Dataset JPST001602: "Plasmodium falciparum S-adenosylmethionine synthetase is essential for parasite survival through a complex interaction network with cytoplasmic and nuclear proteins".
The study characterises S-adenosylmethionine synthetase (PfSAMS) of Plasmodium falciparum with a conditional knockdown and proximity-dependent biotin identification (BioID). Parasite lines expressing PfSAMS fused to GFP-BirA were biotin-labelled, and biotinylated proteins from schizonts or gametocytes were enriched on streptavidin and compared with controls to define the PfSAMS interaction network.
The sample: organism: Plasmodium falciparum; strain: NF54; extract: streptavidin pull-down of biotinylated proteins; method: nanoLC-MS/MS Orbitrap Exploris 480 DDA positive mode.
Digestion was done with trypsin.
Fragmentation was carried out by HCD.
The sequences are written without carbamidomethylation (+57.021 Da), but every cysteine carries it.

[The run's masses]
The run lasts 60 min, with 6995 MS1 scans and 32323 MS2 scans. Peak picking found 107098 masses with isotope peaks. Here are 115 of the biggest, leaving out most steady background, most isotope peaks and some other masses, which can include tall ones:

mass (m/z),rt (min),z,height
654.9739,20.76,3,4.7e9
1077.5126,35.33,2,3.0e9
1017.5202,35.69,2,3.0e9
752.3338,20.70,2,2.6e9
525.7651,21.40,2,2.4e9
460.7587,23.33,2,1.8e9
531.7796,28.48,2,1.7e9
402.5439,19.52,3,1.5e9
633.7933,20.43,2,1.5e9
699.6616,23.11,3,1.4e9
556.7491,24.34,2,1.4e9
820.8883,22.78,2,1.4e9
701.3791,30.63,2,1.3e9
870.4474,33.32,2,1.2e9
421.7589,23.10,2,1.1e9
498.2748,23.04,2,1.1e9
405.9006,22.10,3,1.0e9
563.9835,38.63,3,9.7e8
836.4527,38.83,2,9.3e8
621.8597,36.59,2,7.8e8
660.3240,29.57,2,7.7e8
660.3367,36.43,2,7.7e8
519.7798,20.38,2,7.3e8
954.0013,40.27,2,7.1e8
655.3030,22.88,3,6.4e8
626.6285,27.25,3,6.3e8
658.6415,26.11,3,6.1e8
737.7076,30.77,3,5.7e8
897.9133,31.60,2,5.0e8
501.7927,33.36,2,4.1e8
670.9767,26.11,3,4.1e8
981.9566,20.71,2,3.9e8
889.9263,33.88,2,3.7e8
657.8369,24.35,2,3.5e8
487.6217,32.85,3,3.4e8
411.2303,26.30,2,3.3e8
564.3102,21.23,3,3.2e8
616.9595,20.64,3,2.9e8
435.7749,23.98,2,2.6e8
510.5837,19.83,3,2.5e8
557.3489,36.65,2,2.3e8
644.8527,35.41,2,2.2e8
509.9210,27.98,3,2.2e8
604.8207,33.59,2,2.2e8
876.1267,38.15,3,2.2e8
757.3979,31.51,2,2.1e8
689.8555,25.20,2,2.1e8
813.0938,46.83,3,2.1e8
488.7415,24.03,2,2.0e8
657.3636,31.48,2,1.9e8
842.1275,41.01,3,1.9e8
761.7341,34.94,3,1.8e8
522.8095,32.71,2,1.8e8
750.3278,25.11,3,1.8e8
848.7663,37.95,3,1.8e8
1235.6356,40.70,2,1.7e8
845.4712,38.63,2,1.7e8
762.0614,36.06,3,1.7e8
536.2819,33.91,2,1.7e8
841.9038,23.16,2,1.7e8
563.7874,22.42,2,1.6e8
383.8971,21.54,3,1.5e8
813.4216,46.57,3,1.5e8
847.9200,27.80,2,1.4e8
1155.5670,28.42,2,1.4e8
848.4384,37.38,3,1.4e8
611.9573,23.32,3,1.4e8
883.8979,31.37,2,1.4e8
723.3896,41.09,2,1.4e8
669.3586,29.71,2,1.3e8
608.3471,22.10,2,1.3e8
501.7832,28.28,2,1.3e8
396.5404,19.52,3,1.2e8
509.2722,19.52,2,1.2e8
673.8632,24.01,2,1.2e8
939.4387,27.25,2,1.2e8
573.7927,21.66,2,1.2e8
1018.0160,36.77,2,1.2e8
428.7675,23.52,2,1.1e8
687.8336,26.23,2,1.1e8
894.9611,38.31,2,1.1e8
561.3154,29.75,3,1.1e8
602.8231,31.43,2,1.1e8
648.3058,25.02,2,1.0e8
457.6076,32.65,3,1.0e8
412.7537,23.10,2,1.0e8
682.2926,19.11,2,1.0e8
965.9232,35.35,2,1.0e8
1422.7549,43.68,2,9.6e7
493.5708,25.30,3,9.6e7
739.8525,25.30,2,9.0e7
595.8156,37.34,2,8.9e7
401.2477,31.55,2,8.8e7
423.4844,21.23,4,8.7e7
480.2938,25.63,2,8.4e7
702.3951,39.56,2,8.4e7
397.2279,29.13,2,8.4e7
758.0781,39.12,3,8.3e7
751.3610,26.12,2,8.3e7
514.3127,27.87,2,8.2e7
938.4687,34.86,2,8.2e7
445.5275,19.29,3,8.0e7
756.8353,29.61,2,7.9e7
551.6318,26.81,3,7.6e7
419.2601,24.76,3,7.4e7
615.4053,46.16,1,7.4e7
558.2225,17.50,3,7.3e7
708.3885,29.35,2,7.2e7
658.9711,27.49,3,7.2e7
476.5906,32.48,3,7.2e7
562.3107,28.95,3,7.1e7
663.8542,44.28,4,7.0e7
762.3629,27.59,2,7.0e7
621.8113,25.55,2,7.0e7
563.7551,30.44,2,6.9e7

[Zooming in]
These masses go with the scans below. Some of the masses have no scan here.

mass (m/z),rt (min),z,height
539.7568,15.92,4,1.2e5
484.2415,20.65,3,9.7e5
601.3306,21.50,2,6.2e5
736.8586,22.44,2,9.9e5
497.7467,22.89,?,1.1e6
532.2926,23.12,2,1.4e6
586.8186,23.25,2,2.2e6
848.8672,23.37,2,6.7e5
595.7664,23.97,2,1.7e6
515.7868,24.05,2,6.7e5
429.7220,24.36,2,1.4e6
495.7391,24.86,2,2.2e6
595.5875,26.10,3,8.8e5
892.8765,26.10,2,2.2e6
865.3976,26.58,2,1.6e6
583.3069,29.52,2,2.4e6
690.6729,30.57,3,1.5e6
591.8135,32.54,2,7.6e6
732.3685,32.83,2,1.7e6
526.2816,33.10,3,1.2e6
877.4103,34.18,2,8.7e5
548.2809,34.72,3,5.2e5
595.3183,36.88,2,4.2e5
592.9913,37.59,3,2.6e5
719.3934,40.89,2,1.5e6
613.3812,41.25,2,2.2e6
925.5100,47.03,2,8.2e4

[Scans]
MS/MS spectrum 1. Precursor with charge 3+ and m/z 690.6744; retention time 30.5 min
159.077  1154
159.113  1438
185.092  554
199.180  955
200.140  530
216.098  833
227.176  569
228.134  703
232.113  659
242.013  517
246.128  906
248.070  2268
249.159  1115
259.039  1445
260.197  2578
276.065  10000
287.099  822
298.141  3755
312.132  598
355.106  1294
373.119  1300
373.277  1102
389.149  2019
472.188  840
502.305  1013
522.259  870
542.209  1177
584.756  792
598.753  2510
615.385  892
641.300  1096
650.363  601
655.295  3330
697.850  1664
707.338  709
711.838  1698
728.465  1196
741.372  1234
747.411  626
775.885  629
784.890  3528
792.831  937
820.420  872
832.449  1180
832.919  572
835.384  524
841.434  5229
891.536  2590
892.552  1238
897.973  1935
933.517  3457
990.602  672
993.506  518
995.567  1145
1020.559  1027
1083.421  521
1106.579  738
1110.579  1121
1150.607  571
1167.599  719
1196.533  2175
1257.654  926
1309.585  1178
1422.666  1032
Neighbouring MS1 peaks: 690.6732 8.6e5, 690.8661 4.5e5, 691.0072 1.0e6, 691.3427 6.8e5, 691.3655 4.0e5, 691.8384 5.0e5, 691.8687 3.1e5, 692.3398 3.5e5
Ion assignments: 276.065 b2 | 841.434 y14(2+) | 784.890 y13(2+) | 260.197 y2 | 248.070 a2 | 389.149 b3 | 897.973 y15(2+) | 697.850 y11(2+) | 741.372 y12(2+) | 1110.579 y9 | 373.277 y3 | 792.831 b13(2+) | 1257.654 y10 | 775.885 y13-H2O(2+) | 312.132 int SSH | 832.919 y14-NH3(2+)
Suggested sequence: DCIISSHFDHEENILLK (near certain, 99%)

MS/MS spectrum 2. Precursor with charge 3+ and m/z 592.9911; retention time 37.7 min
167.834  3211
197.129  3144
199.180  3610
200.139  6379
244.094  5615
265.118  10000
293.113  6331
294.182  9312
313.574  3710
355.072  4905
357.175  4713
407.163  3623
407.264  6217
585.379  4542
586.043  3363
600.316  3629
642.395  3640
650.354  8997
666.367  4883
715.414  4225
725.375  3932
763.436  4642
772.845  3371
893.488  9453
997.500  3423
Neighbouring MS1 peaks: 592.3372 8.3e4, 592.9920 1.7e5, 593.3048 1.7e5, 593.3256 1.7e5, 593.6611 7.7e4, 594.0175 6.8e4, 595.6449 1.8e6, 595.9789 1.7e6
Ion assignments: 294.182 y2 | 650.354 y5 | 407.264 y3 | 357.175 int NEI | 763.436 y6 | 585.379 b5 | 642.395 b6 | 997.500 b9-NH3
Suggested sequence: KPLFVGENEIDQLFK (very likely, 90%)

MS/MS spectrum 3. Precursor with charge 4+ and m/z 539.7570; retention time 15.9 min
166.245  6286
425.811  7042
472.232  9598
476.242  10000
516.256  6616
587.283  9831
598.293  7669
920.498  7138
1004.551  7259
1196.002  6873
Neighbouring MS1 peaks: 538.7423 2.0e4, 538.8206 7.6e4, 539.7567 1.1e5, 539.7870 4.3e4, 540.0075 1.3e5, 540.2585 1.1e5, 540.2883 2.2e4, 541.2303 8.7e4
Ion assignments: 587.283 b5 | 472.232 y8-NH3(2+) | 516.256 y9(2+)
Suggested sequence: KNDTQFNNYAQDKDVNNK (toss-up, 60%); alternatively none of these (toss-up, 40%)

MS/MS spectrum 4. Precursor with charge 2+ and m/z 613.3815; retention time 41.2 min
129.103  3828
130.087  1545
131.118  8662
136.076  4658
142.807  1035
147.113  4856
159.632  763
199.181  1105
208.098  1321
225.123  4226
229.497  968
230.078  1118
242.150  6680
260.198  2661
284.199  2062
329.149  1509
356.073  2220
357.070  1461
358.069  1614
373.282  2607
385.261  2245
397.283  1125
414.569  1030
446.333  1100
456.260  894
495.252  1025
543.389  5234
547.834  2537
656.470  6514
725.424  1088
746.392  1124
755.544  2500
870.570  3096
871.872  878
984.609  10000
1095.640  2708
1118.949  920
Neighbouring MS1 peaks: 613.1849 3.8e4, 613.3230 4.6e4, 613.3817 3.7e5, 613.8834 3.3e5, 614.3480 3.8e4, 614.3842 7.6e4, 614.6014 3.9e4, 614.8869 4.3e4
Ion assignments: 984.609 y9 | 242.150 b2 | 656.470 y6 | 543.389 y5 | 147.113 y1 | 225.123 b2-NH3 | 129.103 y1-H2O | 870.570 y8 | 1095.640 y10-NH3 | 260.198 y2 | 373.282 y3 | 547.834 y10-H2O(2+) | 755.544 y7 | 284.199 int LGL | 130.087 y1-NH3 | 329.149 int NDV | 397.283 int LGLL | 230.078 int ND
Suggested sequence: LQNDVLGLLLK (near certain, 99%)

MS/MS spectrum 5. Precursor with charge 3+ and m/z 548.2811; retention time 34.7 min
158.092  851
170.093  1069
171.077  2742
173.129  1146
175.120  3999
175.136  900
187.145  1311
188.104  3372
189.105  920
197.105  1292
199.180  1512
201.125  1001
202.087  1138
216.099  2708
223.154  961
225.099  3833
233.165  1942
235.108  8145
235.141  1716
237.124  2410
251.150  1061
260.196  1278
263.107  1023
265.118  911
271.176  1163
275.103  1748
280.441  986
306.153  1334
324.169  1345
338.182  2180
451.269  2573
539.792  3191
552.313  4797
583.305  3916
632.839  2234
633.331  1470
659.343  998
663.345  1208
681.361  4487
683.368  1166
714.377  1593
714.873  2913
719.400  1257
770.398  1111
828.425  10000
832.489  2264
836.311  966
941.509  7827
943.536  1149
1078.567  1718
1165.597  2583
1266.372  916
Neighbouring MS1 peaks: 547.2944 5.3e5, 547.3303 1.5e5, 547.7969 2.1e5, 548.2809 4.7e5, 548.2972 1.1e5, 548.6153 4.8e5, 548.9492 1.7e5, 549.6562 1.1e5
Ion assignments: 828.425 y6 | 941.509 y7 | 552.313 y4 | 681.361 y5 | 175.120 y1 | 583.305 y9(2+) | 225.099 int SH | 188.104 a2 | 539.792 y8(2+) | 216.099 b2 | 1165.597 y9 | 451.269 y3 | 237.124 int TY-CO | 632.839 y10(2+) | 338.182 int SHL | 1078.567 y8 | 714.377 y11(2+) | 324.169 int VSH | 197.105 int SH-CO | 663.345 y5-H2O | 271.176 y2-NH3 | 251.150 int HL | 223.154 int HL-CO | 189.105 a2+i | 265.118 int TY | 158.092 y1-NH3
Suggested sequence: NTYVSHLFETYLR (near certain, 99%)

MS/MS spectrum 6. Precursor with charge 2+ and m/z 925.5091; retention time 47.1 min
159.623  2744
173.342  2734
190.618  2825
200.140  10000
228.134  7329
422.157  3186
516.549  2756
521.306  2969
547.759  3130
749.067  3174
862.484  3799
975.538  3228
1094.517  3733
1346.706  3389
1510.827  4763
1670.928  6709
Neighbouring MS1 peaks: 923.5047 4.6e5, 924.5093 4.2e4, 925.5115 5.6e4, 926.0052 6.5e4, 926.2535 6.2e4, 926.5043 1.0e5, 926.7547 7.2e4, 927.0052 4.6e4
Ion assignments: 200.140 a2 | 228.134 b2 | 862.484 y7 | 1346.706 y11 | 422.157 int YEE | 521.306 y4
Suggested sequence: NILYEEIINNINLFK (very likely, 90%)

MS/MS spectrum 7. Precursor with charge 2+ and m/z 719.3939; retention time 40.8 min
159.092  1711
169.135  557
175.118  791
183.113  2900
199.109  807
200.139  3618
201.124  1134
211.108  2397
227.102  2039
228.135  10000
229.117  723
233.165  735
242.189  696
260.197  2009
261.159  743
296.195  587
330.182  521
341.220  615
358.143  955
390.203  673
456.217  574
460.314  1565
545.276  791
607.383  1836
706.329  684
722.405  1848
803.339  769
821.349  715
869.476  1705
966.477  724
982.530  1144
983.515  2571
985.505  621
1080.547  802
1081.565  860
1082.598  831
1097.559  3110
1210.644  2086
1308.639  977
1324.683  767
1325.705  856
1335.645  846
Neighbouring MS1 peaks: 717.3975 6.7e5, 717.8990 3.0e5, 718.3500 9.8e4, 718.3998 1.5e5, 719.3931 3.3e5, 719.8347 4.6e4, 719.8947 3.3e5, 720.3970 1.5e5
Ion assignments: 228.135 b2 | 200.139 a2 | 1097.559 y9 | 183.113 int SL-H2O | 983.515 y8 | 211.108 b2-NH3 | 1210.644 y10 | 260.197 y2 | 722.405 y6 | 607.383 y5 | 869.476 y7 | 460.314 y4 | 201.124 int SL | 1080.547 y9-NH3 | 1324.683 y11 | 966.477 y8-NH3 | 341.220 b3 | 456.217 int NLNN
Suggested sequence: INLNNFDFSLLK (near certain, 99%)

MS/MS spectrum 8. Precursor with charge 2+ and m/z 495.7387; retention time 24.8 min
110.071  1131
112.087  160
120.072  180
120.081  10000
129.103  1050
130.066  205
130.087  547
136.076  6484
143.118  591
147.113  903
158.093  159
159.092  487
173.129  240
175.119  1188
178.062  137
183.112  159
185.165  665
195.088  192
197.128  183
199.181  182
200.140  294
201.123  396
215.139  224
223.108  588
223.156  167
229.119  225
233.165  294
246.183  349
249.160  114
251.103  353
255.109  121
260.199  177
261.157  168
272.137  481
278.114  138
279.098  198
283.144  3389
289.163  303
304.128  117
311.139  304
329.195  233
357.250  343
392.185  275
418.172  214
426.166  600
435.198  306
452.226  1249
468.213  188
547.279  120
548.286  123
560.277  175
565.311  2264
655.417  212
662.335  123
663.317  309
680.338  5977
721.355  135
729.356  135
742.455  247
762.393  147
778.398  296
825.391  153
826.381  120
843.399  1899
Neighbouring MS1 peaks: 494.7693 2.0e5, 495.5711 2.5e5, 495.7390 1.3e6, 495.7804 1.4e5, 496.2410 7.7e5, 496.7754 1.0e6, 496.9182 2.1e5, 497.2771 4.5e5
Ion assignments: 120.081 imm(F) | 136.076 imm(Y) | 680.338 y5 | 283.144 a2 | 565.311 y4 | 843.399 y6 | 452.226 y3 | 175.119 y1 | 426.166 b3 | 272.137 y2-NH3 | 201.123 int DL-CO | 251.103 int YD-CO | 663.317 y5-NH3 | 435.198 y3-NH3 | 311.139 b2 | 289.163 y2 | 392.185 int YDL | 229.119 int DL | 279.098 int YD | 112.087 imm(R-NH3) | 158.093 y1-NH3 | 825.391 y6-H2O | 278.114 int YN | 548.286 y4-NH3 | 826.381 y6-NH3
Suggested sequence: FYDLYNR (near certain, 99%)

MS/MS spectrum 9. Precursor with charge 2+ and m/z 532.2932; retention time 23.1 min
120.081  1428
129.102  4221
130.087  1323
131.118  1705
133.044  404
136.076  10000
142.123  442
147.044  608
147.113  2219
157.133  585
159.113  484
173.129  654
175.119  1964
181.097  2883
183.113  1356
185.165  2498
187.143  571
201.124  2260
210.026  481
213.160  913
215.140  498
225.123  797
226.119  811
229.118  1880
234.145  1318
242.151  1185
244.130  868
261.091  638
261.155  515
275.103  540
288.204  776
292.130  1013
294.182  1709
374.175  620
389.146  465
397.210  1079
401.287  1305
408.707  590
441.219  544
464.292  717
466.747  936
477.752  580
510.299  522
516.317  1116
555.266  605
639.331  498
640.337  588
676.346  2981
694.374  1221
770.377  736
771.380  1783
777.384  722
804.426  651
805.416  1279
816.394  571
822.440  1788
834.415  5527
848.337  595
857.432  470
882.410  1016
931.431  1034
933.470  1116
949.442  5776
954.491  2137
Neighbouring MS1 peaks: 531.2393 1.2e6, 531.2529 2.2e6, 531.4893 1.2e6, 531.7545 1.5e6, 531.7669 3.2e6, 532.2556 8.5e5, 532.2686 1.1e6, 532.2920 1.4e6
Ion assignments: 129.102 y1-H2O | 147.113 y1 | 822.440 y7 | 294.182 y2 | 120.081 imm(F) | 130.087 y1-NH3 | 805.416 y7-NH3 | 694.374 y6 | 242.151 b2 | 933.470 y8-NH3 | 466.747 y8-H2O(2+) | 225.123 b2-NH3 | 464.292 y4 | 804.426 y7-H2O
Suggested sequence: IQQTEGIFK (near certain, 99%)
Probably co-isolated: LDGTCDIIR, 2+, precursor 531.77. Ions: 175.119 y1 | 229.118 b2 | 288.204 y2 | 401.287 y3 | 516.317 y4 | 676.346 y5 | 834.415 y7 | 949.442 y8

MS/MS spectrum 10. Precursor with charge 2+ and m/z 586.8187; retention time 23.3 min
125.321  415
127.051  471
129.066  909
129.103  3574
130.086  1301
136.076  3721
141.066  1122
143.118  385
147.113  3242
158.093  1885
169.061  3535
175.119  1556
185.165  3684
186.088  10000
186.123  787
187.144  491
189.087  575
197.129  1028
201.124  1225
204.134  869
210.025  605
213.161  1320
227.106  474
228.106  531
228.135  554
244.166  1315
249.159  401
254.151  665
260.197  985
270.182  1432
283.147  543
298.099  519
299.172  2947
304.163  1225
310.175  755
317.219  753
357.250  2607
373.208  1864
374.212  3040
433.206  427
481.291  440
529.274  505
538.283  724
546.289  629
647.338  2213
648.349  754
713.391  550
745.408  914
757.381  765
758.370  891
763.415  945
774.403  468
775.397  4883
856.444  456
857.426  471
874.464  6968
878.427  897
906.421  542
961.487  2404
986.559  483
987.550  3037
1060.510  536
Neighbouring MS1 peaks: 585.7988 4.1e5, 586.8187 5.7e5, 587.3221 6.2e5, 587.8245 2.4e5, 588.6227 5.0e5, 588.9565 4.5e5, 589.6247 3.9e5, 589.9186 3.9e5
Ion assignments: 186.088 b2 | 874.464 y7 | 775.397 y6 | 185.165 int IV-CO | 169.061 b2-NH3 | 987.550 y8 | 299.172 b3 | 647.338 y5 | 158.093 a2 | 175.119 y1 | 213.161 int IV | 304.163 y2 | 758.370 y6-NH3 | 757.381 y6-H2O | 546.289 y4 | 228.135 int VQ | 433.206 y3
Suggested sequence: GQIVQTLEER (near certain, 99%)

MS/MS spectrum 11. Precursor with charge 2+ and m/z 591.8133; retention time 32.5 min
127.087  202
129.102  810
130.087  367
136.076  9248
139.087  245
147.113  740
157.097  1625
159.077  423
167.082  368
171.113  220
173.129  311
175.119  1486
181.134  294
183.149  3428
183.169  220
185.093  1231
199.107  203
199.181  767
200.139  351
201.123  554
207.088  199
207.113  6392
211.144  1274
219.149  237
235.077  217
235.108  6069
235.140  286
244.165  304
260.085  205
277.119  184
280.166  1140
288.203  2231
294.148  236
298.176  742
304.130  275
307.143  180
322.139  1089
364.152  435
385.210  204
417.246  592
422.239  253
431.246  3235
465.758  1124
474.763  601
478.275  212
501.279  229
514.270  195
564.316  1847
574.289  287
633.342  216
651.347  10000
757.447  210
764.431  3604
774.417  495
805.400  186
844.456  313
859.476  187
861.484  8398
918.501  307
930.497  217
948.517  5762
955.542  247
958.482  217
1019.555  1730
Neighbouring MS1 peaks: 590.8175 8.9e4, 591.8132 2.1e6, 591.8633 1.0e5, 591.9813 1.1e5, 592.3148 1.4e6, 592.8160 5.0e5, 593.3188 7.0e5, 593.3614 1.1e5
Ion assignments: 651.347 y5 | 136.076 imm(Y) | 861.484 y7 | 207.113 a2 | 235.108 b2 | 948.517 y8 | 764.431 y6 | 183.149 int PI-CO | 431.246 y7(2+) | 288.203 y2 | 564.316 y4 | 1019.555 y9 | 157.097 int SP-CO | 175.119 y1 | 211.144 int PI | 185.093 int SP | 280.166 int SPI-H2O | 465.758 y8-H2O(2+) | 322.139 b3 | 298.176 int SPI | 474.763 y8(2+) | 417.246 y3 | 201.123 int IS | 364.152 int SFE | 159.077 int AS | 167.082 int SP-H2O | 844.456 y7-NH3 | 173.129 int IS-CO | 574.289 int PISFE | 304.130 b3-H2O | 422.239 y7-H2O(2+) | 294.148 a3 | 501.279 y9-H2O(2+) | 930.497 y8-H2O | 633.342 y5-H2O | 385.210 int SPIS | 514.270 b5-H2O | 277.119 int FE
Suggested sequence: YASPISFEIR (near certain, 99%)

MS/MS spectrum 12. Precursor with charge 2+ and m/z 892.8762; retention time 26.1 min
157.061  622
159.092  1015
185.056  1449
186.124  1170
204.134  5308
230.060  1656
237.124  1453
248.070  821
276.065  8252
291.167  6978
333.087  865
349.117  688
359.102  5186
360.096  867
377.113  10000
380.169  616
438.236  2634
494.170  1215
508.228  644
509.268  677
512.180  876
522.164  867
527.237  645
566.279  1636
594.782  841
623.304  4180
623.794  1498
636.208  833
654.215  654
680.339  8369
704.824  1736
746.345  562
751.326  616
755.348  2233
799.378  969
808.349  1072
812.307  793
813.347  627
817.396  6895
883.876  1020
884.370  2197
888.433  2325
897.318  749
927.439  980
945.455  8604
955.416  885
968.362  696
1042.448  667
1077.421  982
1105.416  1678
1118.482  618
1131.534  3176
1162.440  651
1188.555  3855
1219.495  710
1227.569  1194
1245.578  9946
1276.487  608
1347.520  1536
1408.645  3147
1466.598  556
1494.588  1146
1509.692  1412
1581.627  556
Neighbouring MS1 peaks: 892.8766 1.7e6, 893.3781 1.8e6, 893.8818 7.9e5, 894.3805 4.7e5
Ion assignments: 377.113 b3 | 1245.578 y14 | 945.455 y11 | 680.339 y8 | 276.065 b2 | 291.167 y3 | 817.396 y9 | 204.134 y2 | 359.102 b3-H2O | 1188.555 y13 | 1131.534 y12 | 1408.645 y15 | 438.236 y4 | 888.433 y10 | 755.348 y16(2+) | 884.370 p-NH3(2+) | 704.824 y15(2+) | 1105.416 b10 | 1347.520 b14 | 1509.692 y16 | 1227.569 y14-H2O | 186.124 y2-H2O | 1494.588 b15 | 883.876 p-H2O(2+) | 159.092 imm(W) | 1077.421 a10 | 927.439 y11-H2O | 799.378 y9-H2O | 522.164 b4-H2O | 594.782 y13(2+) | 636.208 b6-H2O | 248.070 a2 | 897.318 b8 | 968.362 b9 | 349.117 a3 | 509.268 y5 | 654.215 b6 | 1162.440 b11 | 1276.487 b13 | 746.345 y16-H2O(2+) | 1466.598 a15 | 1581.627 b16
Suggested sequence: CDTYGGWGAHGGGAFSGK (near certain, 99%)

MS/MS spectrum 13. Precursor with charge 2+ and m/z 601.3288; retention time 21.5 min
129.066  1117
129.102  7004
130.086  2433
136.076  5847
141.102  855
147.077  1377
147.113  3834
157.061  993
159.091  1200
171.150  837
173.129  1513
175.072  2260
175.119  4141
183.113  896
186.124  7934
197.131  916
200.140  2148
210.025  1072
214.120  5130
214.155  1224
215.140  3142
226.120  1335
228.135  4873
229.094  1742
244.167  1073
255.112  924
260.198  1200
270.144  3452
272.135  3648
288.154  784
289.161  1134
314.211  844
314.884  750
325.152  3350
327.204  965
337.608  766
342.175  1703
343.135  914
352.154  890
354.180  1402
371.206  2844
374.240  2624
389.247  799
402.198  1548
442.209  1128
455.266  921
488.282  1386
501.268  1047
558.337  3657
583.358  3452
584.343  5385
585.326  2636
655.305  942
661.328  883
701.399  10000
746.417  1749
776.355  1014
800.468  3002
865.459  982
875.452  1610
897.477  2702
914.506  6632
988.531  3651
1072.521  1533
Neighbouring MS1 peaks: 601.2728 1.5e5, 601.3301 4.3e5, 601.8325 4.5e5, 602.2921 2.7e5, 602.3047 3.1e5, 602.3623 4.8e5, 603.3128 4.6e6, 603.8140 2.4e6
Ion assignments: 701.399 y6 | 129.102 y1-H2O | 914.506 y8 | 147.113 y1 | 270.144 b3-H2O | 800.468 y7 | 897.477 y8-NH3 | 374.240 y3 | 130.086 y1-NH3 | 175.072 b2 | 342.175 int NNI | 402.198 b4 | 488.282 y4 | 147.077 a2 | 260.198 y2 | 501.268 b5 | 157.061 b2-H2O | 327.204 int INV | 343.135 int NNN | 288.154 b3
Suggested sequence: SSINVVNNNIK (very likely, 90%)

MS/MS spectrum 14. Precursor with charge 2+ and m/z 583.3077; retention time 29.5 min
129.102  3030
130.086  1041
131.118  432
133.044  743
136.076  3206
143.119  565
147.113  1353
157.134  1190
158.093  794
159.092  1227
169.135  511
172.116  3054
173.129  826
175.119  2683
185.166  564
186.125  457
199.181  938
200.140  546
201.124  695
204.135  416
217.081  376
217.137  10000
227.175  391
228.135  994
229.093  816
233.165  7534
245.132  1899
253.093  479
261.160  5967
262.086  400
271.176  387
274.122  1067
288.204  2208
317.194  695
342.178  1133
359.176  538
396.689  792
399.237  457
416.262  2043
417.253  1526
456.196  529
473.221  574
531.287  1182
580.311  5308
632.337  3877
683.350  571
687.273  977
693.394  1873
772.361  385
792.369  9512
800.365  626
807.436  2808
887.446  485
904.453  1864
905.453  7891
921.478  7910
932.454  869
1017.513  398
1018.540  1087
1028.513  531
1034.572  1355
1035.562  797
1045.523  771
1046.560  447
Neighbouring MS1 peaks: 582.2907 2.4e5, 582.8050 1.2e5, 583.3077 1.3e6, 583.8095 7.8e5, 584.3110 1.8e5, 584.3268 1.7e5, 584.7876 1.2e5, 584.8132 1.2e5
Ion assignments: 217.137 a2 | 921.478 y7 | 580.311 y4 | 136.076 imm(Y) | 807.436 y6 | 175.119 y1 | 288.204 y2 | 245.132 b2 | 693.394 y5 | 904.453 y7-NH3 | 417.253 y3 | 1034.572 y8 | 342.178 int LNN | 158.093 y1-NH3 | 473.221 b4 | 359.176 b3 | 456.196 b4-NH3 | 399.237 y3-H2O | 271.176 y2-NH3
Suggested sequence: MLNNIYELR (near certain, 99%)

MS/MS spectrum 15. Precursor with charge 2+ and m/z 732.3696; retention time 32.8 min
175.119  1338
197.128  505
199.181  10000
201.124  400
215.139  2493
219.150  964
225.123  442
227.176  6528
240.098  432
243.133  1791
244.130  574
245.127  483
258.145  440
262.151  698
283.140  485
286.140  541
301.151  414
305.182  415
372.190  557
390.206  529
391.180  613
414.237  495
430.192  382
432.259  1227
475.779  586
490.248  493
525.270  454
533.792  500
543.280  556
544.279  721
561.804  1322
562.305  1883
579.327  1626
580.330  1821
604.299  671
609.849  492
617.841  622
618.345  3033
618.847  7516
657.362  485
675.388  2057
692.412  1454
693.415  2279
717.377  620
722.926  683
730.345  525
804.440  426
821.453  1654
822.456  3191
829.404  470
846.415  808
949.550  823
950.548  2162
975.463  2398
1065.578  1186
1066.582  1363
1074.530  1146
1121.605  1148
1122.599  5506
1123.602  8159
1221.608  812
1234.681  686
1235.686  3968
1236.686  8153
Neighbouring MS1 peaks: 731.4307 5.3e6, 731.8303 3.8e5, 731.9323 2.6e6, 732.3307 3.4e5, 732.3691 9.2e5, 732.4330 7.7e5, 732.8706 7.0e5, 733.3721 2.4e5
Ion assignments: 215.139 a2 | 975.463 y8 | 243.133 b2 | 1074.530 y9 | 1221.608 y10 | 846.415 y7 | 604.299 y5 | 717.377 y6 | 391.180 y3 | 372.190 b3-H2O | 390.206 b3 | 490.248 y4 | 829.404 y7-NH3 | 225.123 b2-H2O | 258.145 y2-H2O
Suggested sequence: ELFVEELNVDEK (very likely, 90%)
Probably co-isolated: LIIGDKEIFGISR, 2+, precursor 730.93. Ions: 175.119 y1 | 227.176 b2 | 262.151 y2 | 432.259 y4 | 579.327 y5 | 692.412 y6 | 821.453 y7 | 949.550 y8 | 1234.681 y11

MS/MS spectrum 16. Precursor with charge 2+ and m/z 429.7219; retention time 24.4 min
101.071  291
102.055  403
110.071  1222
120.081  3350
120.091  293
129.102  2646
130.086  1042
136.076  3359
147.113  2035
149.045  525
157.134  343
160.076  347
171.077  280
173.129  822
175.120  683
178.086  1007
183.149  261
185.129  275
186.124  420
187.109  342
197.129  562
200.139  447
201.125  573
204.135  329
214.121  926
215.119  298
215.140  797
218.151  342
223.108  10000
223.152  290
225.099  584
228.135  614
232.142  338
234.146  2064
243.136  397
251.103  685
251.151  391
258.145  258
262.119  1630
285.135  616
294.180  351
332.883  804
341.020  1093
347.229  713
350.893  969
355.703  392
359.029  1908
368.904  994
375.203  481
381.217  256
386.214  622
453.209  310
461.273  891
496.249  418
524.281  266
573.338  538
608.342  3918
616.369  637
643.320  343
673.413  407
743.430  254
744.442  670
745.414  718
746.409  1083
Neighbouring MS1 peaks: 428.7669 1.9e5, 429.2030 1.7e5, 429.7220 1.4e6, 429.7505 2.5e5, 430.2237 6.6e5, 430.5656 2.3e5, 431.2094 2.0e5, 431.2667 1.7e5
Ion assignments: 223.108 a2 | 608.342 y5 | 136.076 imm(Y) | 120.081 imm(F) | 129.102 y1-H2O | 234.146 y2 | 147.113 y1 | 262.119 int FN | 130.086 y1-NH3 | 461.273 y4 | 173.129 int LS-CO | 347.229 y3 | 251.103 b2 | 228.135 int NL | 201.125 int LS | 375.203 int FNL | 200.139 int NL-CO
Suggested sequence: SYFNLSK (very likely, 85%); alternatively none of these (long shot, 15%)

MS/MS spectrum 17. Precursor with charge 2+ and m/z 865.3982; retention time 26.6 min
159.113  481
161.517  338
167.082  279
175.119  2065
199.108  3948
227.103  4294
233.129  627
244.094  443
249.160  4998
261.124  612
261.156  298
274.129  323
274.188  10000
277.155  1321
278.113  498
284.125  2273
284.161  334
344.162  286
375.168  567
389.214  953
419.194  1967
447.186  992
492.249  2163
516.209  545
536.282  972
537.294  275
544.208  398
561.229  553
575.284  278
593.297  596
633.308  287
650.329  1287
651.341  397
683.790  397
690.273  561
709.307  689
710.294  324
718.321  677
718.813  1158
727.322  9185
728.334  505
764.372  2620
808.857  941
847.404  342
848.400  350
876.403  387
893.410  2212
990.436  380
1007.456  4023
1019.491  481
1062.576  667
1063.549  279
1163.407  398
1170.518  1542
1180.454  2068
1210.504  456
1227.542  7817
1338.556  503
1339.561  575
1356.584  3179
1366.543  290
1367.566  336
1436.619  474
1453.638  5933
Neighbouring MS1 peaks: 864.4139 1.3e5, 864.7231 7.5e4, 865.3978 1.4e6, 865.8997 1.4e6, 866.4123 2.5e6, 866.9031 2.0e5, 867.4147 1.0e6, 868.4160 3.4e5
Ion assignments: 274.188 y2 | 727.322 y12(2+) | 1227.542 y10 | 1453.638 y12 | 249.160 a2 | 227.103 int PE | 1007.456 y8 | 199.108 int PE-CO | 1356.584 y11 | 764.372 y6 | 284.125 int PEG | 893.410 y7 | 175.119 y1 | 1170.518 y9 | 277.155 b2 | 650.329 y5 | 718.813 y12-NH3(2+) | 447.186 int YPEG | 536.282 y4 | 389.214 y3 | 808.857 y13(2+) | 718.321 y12-H2O(2+) | 233.129 int YP-CO | 261.124 int YP | 1339.561 y11-NH3 | 690.273 int PEGYNE | 561.229 int PEGYN | 278.113 int YN | 1436.619 y12-NH3 | 1210.504 y10-NH3 | 244.094 int NE | 990.436 y8-NH3
Suggested sequence: LYPEGYNENNFDVR (near certain, 99%)

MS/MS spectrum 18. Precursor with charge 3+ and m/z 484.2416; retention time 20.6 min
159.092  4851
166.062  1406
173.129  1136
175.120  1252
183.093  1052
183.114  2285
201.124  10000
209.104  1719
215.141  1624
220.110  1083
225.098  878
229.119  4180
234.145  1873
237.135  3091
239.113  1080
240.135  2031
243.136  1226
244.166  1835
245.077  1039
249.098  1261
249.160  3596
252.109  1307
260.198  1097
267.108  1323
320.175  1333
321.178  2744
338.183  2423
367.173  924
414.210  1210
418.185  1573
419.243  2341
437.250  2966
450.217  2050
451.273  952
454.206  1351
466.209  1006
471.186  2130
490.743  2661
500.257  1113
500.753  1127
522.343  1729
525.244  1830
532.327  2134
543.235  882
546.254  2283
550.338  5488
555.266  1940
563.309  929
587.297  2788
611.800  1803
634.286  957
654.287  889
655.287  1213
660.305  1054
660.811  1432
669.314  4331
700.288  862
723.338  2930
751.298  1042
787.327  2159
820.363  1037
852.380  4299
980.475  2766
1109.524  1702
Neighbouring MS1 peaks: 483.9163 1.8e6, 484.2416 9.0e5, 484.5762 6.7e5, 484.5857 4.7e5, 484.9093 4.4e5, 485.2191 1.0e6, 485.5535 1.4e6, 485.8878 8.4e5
Ion assignments: 201.124 a2 | 669.314 y11(2+) | 852.380 y7 | 229.119 b2 | 723.338 y6 | 980.475 y8 | 321.178 y3 | 490.743 y8(2+) | 546.254 y9-H2O(2+) | 450.217 y4 | 555.266 y9(2+) | 234.145 y2 | 611.800 y10(2+) | 1109.524 y9 | 418.185 y7-NH3(2+) | 660.811 y11-NH3(2+) | 660.305 y11-H2O(2+) | 563.309 y5
Suggested sequence: IDLEKECIESSK (near certain, 99%)

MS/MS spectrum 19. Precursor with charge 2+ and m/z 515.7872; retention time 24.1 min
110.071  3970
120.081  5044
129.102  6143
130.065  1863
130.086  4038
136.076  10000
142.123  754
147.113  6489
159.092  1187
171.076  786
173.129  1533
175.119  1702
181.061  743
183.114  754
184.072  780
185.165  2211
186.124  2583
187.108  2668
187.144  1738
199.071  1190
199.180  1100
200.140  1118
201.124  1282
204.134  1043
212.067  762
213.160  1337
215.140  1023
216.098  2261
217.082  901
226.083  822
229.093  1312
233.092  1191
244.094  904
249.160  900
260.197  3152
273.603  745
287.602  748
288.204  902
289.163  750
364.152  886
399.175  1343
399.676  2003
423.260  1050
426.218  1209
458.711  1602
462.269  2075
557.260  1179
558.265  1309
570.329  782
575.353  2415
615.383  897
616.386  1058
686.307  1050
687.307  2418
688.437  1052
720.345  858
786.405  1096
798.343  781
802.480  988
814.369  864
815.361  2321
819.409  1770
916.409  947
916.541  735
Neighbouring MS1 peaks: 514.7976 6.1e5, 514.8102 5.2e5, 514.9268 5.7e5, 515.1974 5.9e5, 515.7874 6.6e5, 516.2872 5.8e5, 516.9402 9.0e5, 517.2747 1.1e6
Ion assignments: 575.353 y5 | 462.269 y4 | 175.119 y1 | 229.093 b2 | 688.437 y6 | 802.480 y7 | 212.067 b2-NH3
Suggested sequence: NNNLISISR (very likely, 90%)

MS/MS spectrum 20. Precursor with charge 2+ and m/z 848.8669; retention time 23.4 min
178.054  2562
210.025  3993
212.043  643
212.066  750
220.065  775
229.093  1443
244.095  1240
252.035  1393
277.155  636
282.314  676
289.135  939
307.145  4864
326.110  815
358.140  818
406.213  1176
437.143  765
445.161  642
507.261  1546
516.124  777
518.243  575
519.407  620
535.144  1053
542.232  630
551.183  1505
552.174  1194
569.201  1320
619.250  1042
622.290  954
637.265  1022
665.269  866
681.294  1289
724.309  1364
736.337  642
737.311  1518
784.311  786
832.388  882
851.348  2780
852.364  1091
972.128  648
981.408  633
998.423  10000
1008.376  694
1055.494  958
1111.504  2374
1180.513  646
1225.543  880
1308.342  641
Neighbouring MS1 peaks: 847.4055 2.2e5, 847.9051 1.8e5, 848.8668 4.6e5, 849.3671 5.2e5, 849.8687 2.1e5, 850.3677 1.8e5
Ion assignments: 998.423 y8 | 307.145 y2 | 851.348 y7 | 1111.504 y9 | 507.261 y4 | 737.311 y6 | 229.093 int NN | 569.201 b5-NH3 | 681.294 b6-H2O | 244.095 b2 | 406.213 y3 | 622.290 y5 | 289.135 y2-H2O | 1225.543 y10 | 358.140 b3 | 981.408 y8-NH3
Suggested sequence: ENNNNIFNDDTVCK (near certain, 99%)

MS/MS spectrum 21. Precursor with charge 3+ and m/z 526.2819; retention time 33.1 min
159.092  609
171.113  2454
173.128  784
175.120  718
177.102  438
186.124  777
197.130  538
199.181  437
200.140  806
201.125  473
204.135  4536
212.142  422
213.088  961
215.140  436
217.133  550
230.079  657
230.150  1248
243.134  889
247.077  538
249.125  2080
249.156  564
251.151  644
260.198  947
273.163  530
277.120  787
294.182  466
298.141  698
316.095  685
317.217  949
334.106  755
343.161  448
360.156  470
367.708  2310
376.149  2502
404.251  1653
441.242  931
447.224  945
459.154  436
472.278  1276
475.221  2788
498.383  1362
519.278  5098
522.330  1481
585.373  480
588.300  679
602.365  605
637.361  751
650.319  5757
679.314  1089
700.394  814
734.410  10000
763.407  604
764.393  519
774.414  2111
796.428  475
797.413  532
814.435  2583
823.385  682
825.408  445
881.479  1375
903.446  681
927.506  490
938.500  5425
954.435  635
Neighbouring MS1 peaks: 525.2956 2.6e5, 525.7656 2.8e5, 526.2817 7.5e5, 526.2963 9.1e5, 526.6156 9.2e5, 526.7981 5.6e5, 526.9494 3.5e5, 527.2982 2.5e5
Ion assignments: 650.319 y6 | 519.278 y5 | 204.135 y2 | 814.435 b7 | 404.251 y4 | 472.278 b4 | 230.150 b2 | 317.217 y3 | 700.394 b6 | 186.124 y2-H2O | 334.106 int MDS | 316.095 int MDS-H2O | 763.407 y7 | 797.413 b7-NH3 | 796.428 b7-H2O | 343.161 int IDN | 212.142 b2-H2O
Suggested sequence: TKIEIDNLMDSIGK (near certain, 99%)

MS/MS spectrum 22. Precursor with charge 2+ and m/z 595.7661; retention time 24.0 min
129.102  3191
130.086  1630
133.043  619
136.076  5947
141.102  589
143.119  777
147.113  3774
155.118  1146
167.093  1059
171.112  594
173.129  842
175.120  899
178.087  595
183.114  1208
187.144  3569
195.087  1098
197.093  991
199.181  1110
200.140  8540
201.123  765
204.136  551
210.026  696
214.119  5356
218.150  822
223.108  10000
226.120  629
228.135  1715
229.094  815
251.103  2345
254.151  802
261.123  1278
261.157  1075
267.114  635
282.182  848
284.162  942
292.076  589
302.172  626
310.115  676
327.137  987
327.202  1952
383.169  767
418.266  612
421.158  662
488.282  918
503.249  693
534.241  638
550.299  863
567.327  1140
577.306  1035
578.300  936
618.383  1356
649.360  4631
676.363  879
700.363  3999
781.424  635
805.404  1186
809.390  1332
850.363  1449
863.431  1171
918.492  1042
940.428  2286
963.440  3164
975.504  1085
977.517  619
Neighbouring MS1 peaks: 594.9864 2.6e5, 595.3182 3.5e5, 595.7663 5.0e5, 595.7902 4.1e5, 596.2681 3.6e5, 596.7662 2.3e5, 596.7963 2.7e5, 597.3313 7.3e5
Ion assignments: 223.108 a2 | 136.076 imm(Y) | 649.360 y5 | 147.113 y1 | 129.102 y1-H2O | 251.103 b2 | 940.428 y7 | 130.086 y1-NH3 | 809.390 y6 | 503.249 int PYIE | 421.158 int CPY | 534.241 int CPYI | 133.043 imm(C(cam))
Suggested sequence: SYMCPYIEK (near certain, 99%)

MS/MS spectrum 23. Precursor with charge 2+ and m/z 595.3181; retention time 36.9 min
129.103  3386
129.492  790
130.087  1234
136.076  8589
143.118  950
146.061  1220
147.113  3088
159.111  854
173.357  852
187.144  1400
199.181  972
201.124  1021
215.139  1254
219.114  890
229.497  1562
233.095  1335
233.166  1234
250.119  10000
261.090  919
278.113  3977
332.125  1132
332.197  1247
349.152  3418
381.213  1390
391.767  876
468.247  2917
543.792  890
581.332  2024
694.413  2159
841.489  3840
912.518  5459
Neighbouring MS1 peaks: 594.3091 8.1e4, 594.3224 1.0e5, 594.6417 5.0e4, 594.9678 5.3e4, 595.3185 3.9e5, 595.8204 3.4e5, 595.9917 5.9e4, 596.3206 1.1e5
Ion assignments: 250.119 a2 | 136.076 imm(Y) | 912.518 y8 | 278.113 b2 | 841.489 y7 | 349.152 b3 | 129.103 y1-H2O | 147.113 y1 | 468.247 y4 | 694.413 y6 | 581.332 y5 | 381.213 y3 | 332.197 int AFI | 130.087 y1-NH3 | 332.125 b3-NH3 | 201.124 int LS | 261.090 b2-NH3 | 219.114 int AF
Suggested sequence: NYAFILSSFK (near certain, 99%)

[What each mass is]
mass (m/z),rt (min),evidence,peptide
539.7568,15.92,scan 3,KNDTQFNNYAQDKDVNNK (uncertain)
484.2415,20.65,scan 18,IDLEKECIESSK
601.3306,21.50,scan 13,SSINVVNNNIK
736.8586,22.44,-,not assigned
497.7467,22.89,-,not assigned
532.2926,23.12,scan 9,IQQTEGIFK
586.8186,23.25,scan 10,GQIVQTLEER
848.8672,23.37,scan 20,ENNNNIFNDDTVCK
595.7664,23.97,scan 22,SYMCPYIEK
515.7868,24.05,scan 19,NNNLISISR
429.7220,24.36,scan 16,SYFNLSK
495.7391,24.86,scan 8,FYDLYNR
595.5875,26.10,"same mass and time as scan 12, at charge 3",CDTYGGWGAHGGGAFSGK
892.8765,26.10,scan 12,CDTYGGWGAHGGGAFSGK
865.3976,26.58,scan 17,LYPEGYNENNFDVR
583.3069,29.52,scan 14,MLNNIYELR
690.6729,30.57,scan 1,DCIISSHFDHEENILLK
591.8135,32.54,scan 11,YASPISFEIR
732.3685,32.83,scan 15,ELFVEELNVDEK
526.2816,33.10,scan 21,TKIEIDNLMDSIGK
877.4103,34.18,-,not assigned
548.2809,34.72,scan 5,NTYVSHLFETYLR
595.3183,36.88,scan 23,NYAFILSSFK
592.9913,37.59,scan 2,KPLFVGENEIDQLFK
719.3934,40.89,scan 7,INLNNFDFSLLK
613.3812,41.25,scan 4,LQNDVLGLLLK
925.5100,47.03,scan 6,NILYEEIINNINLFK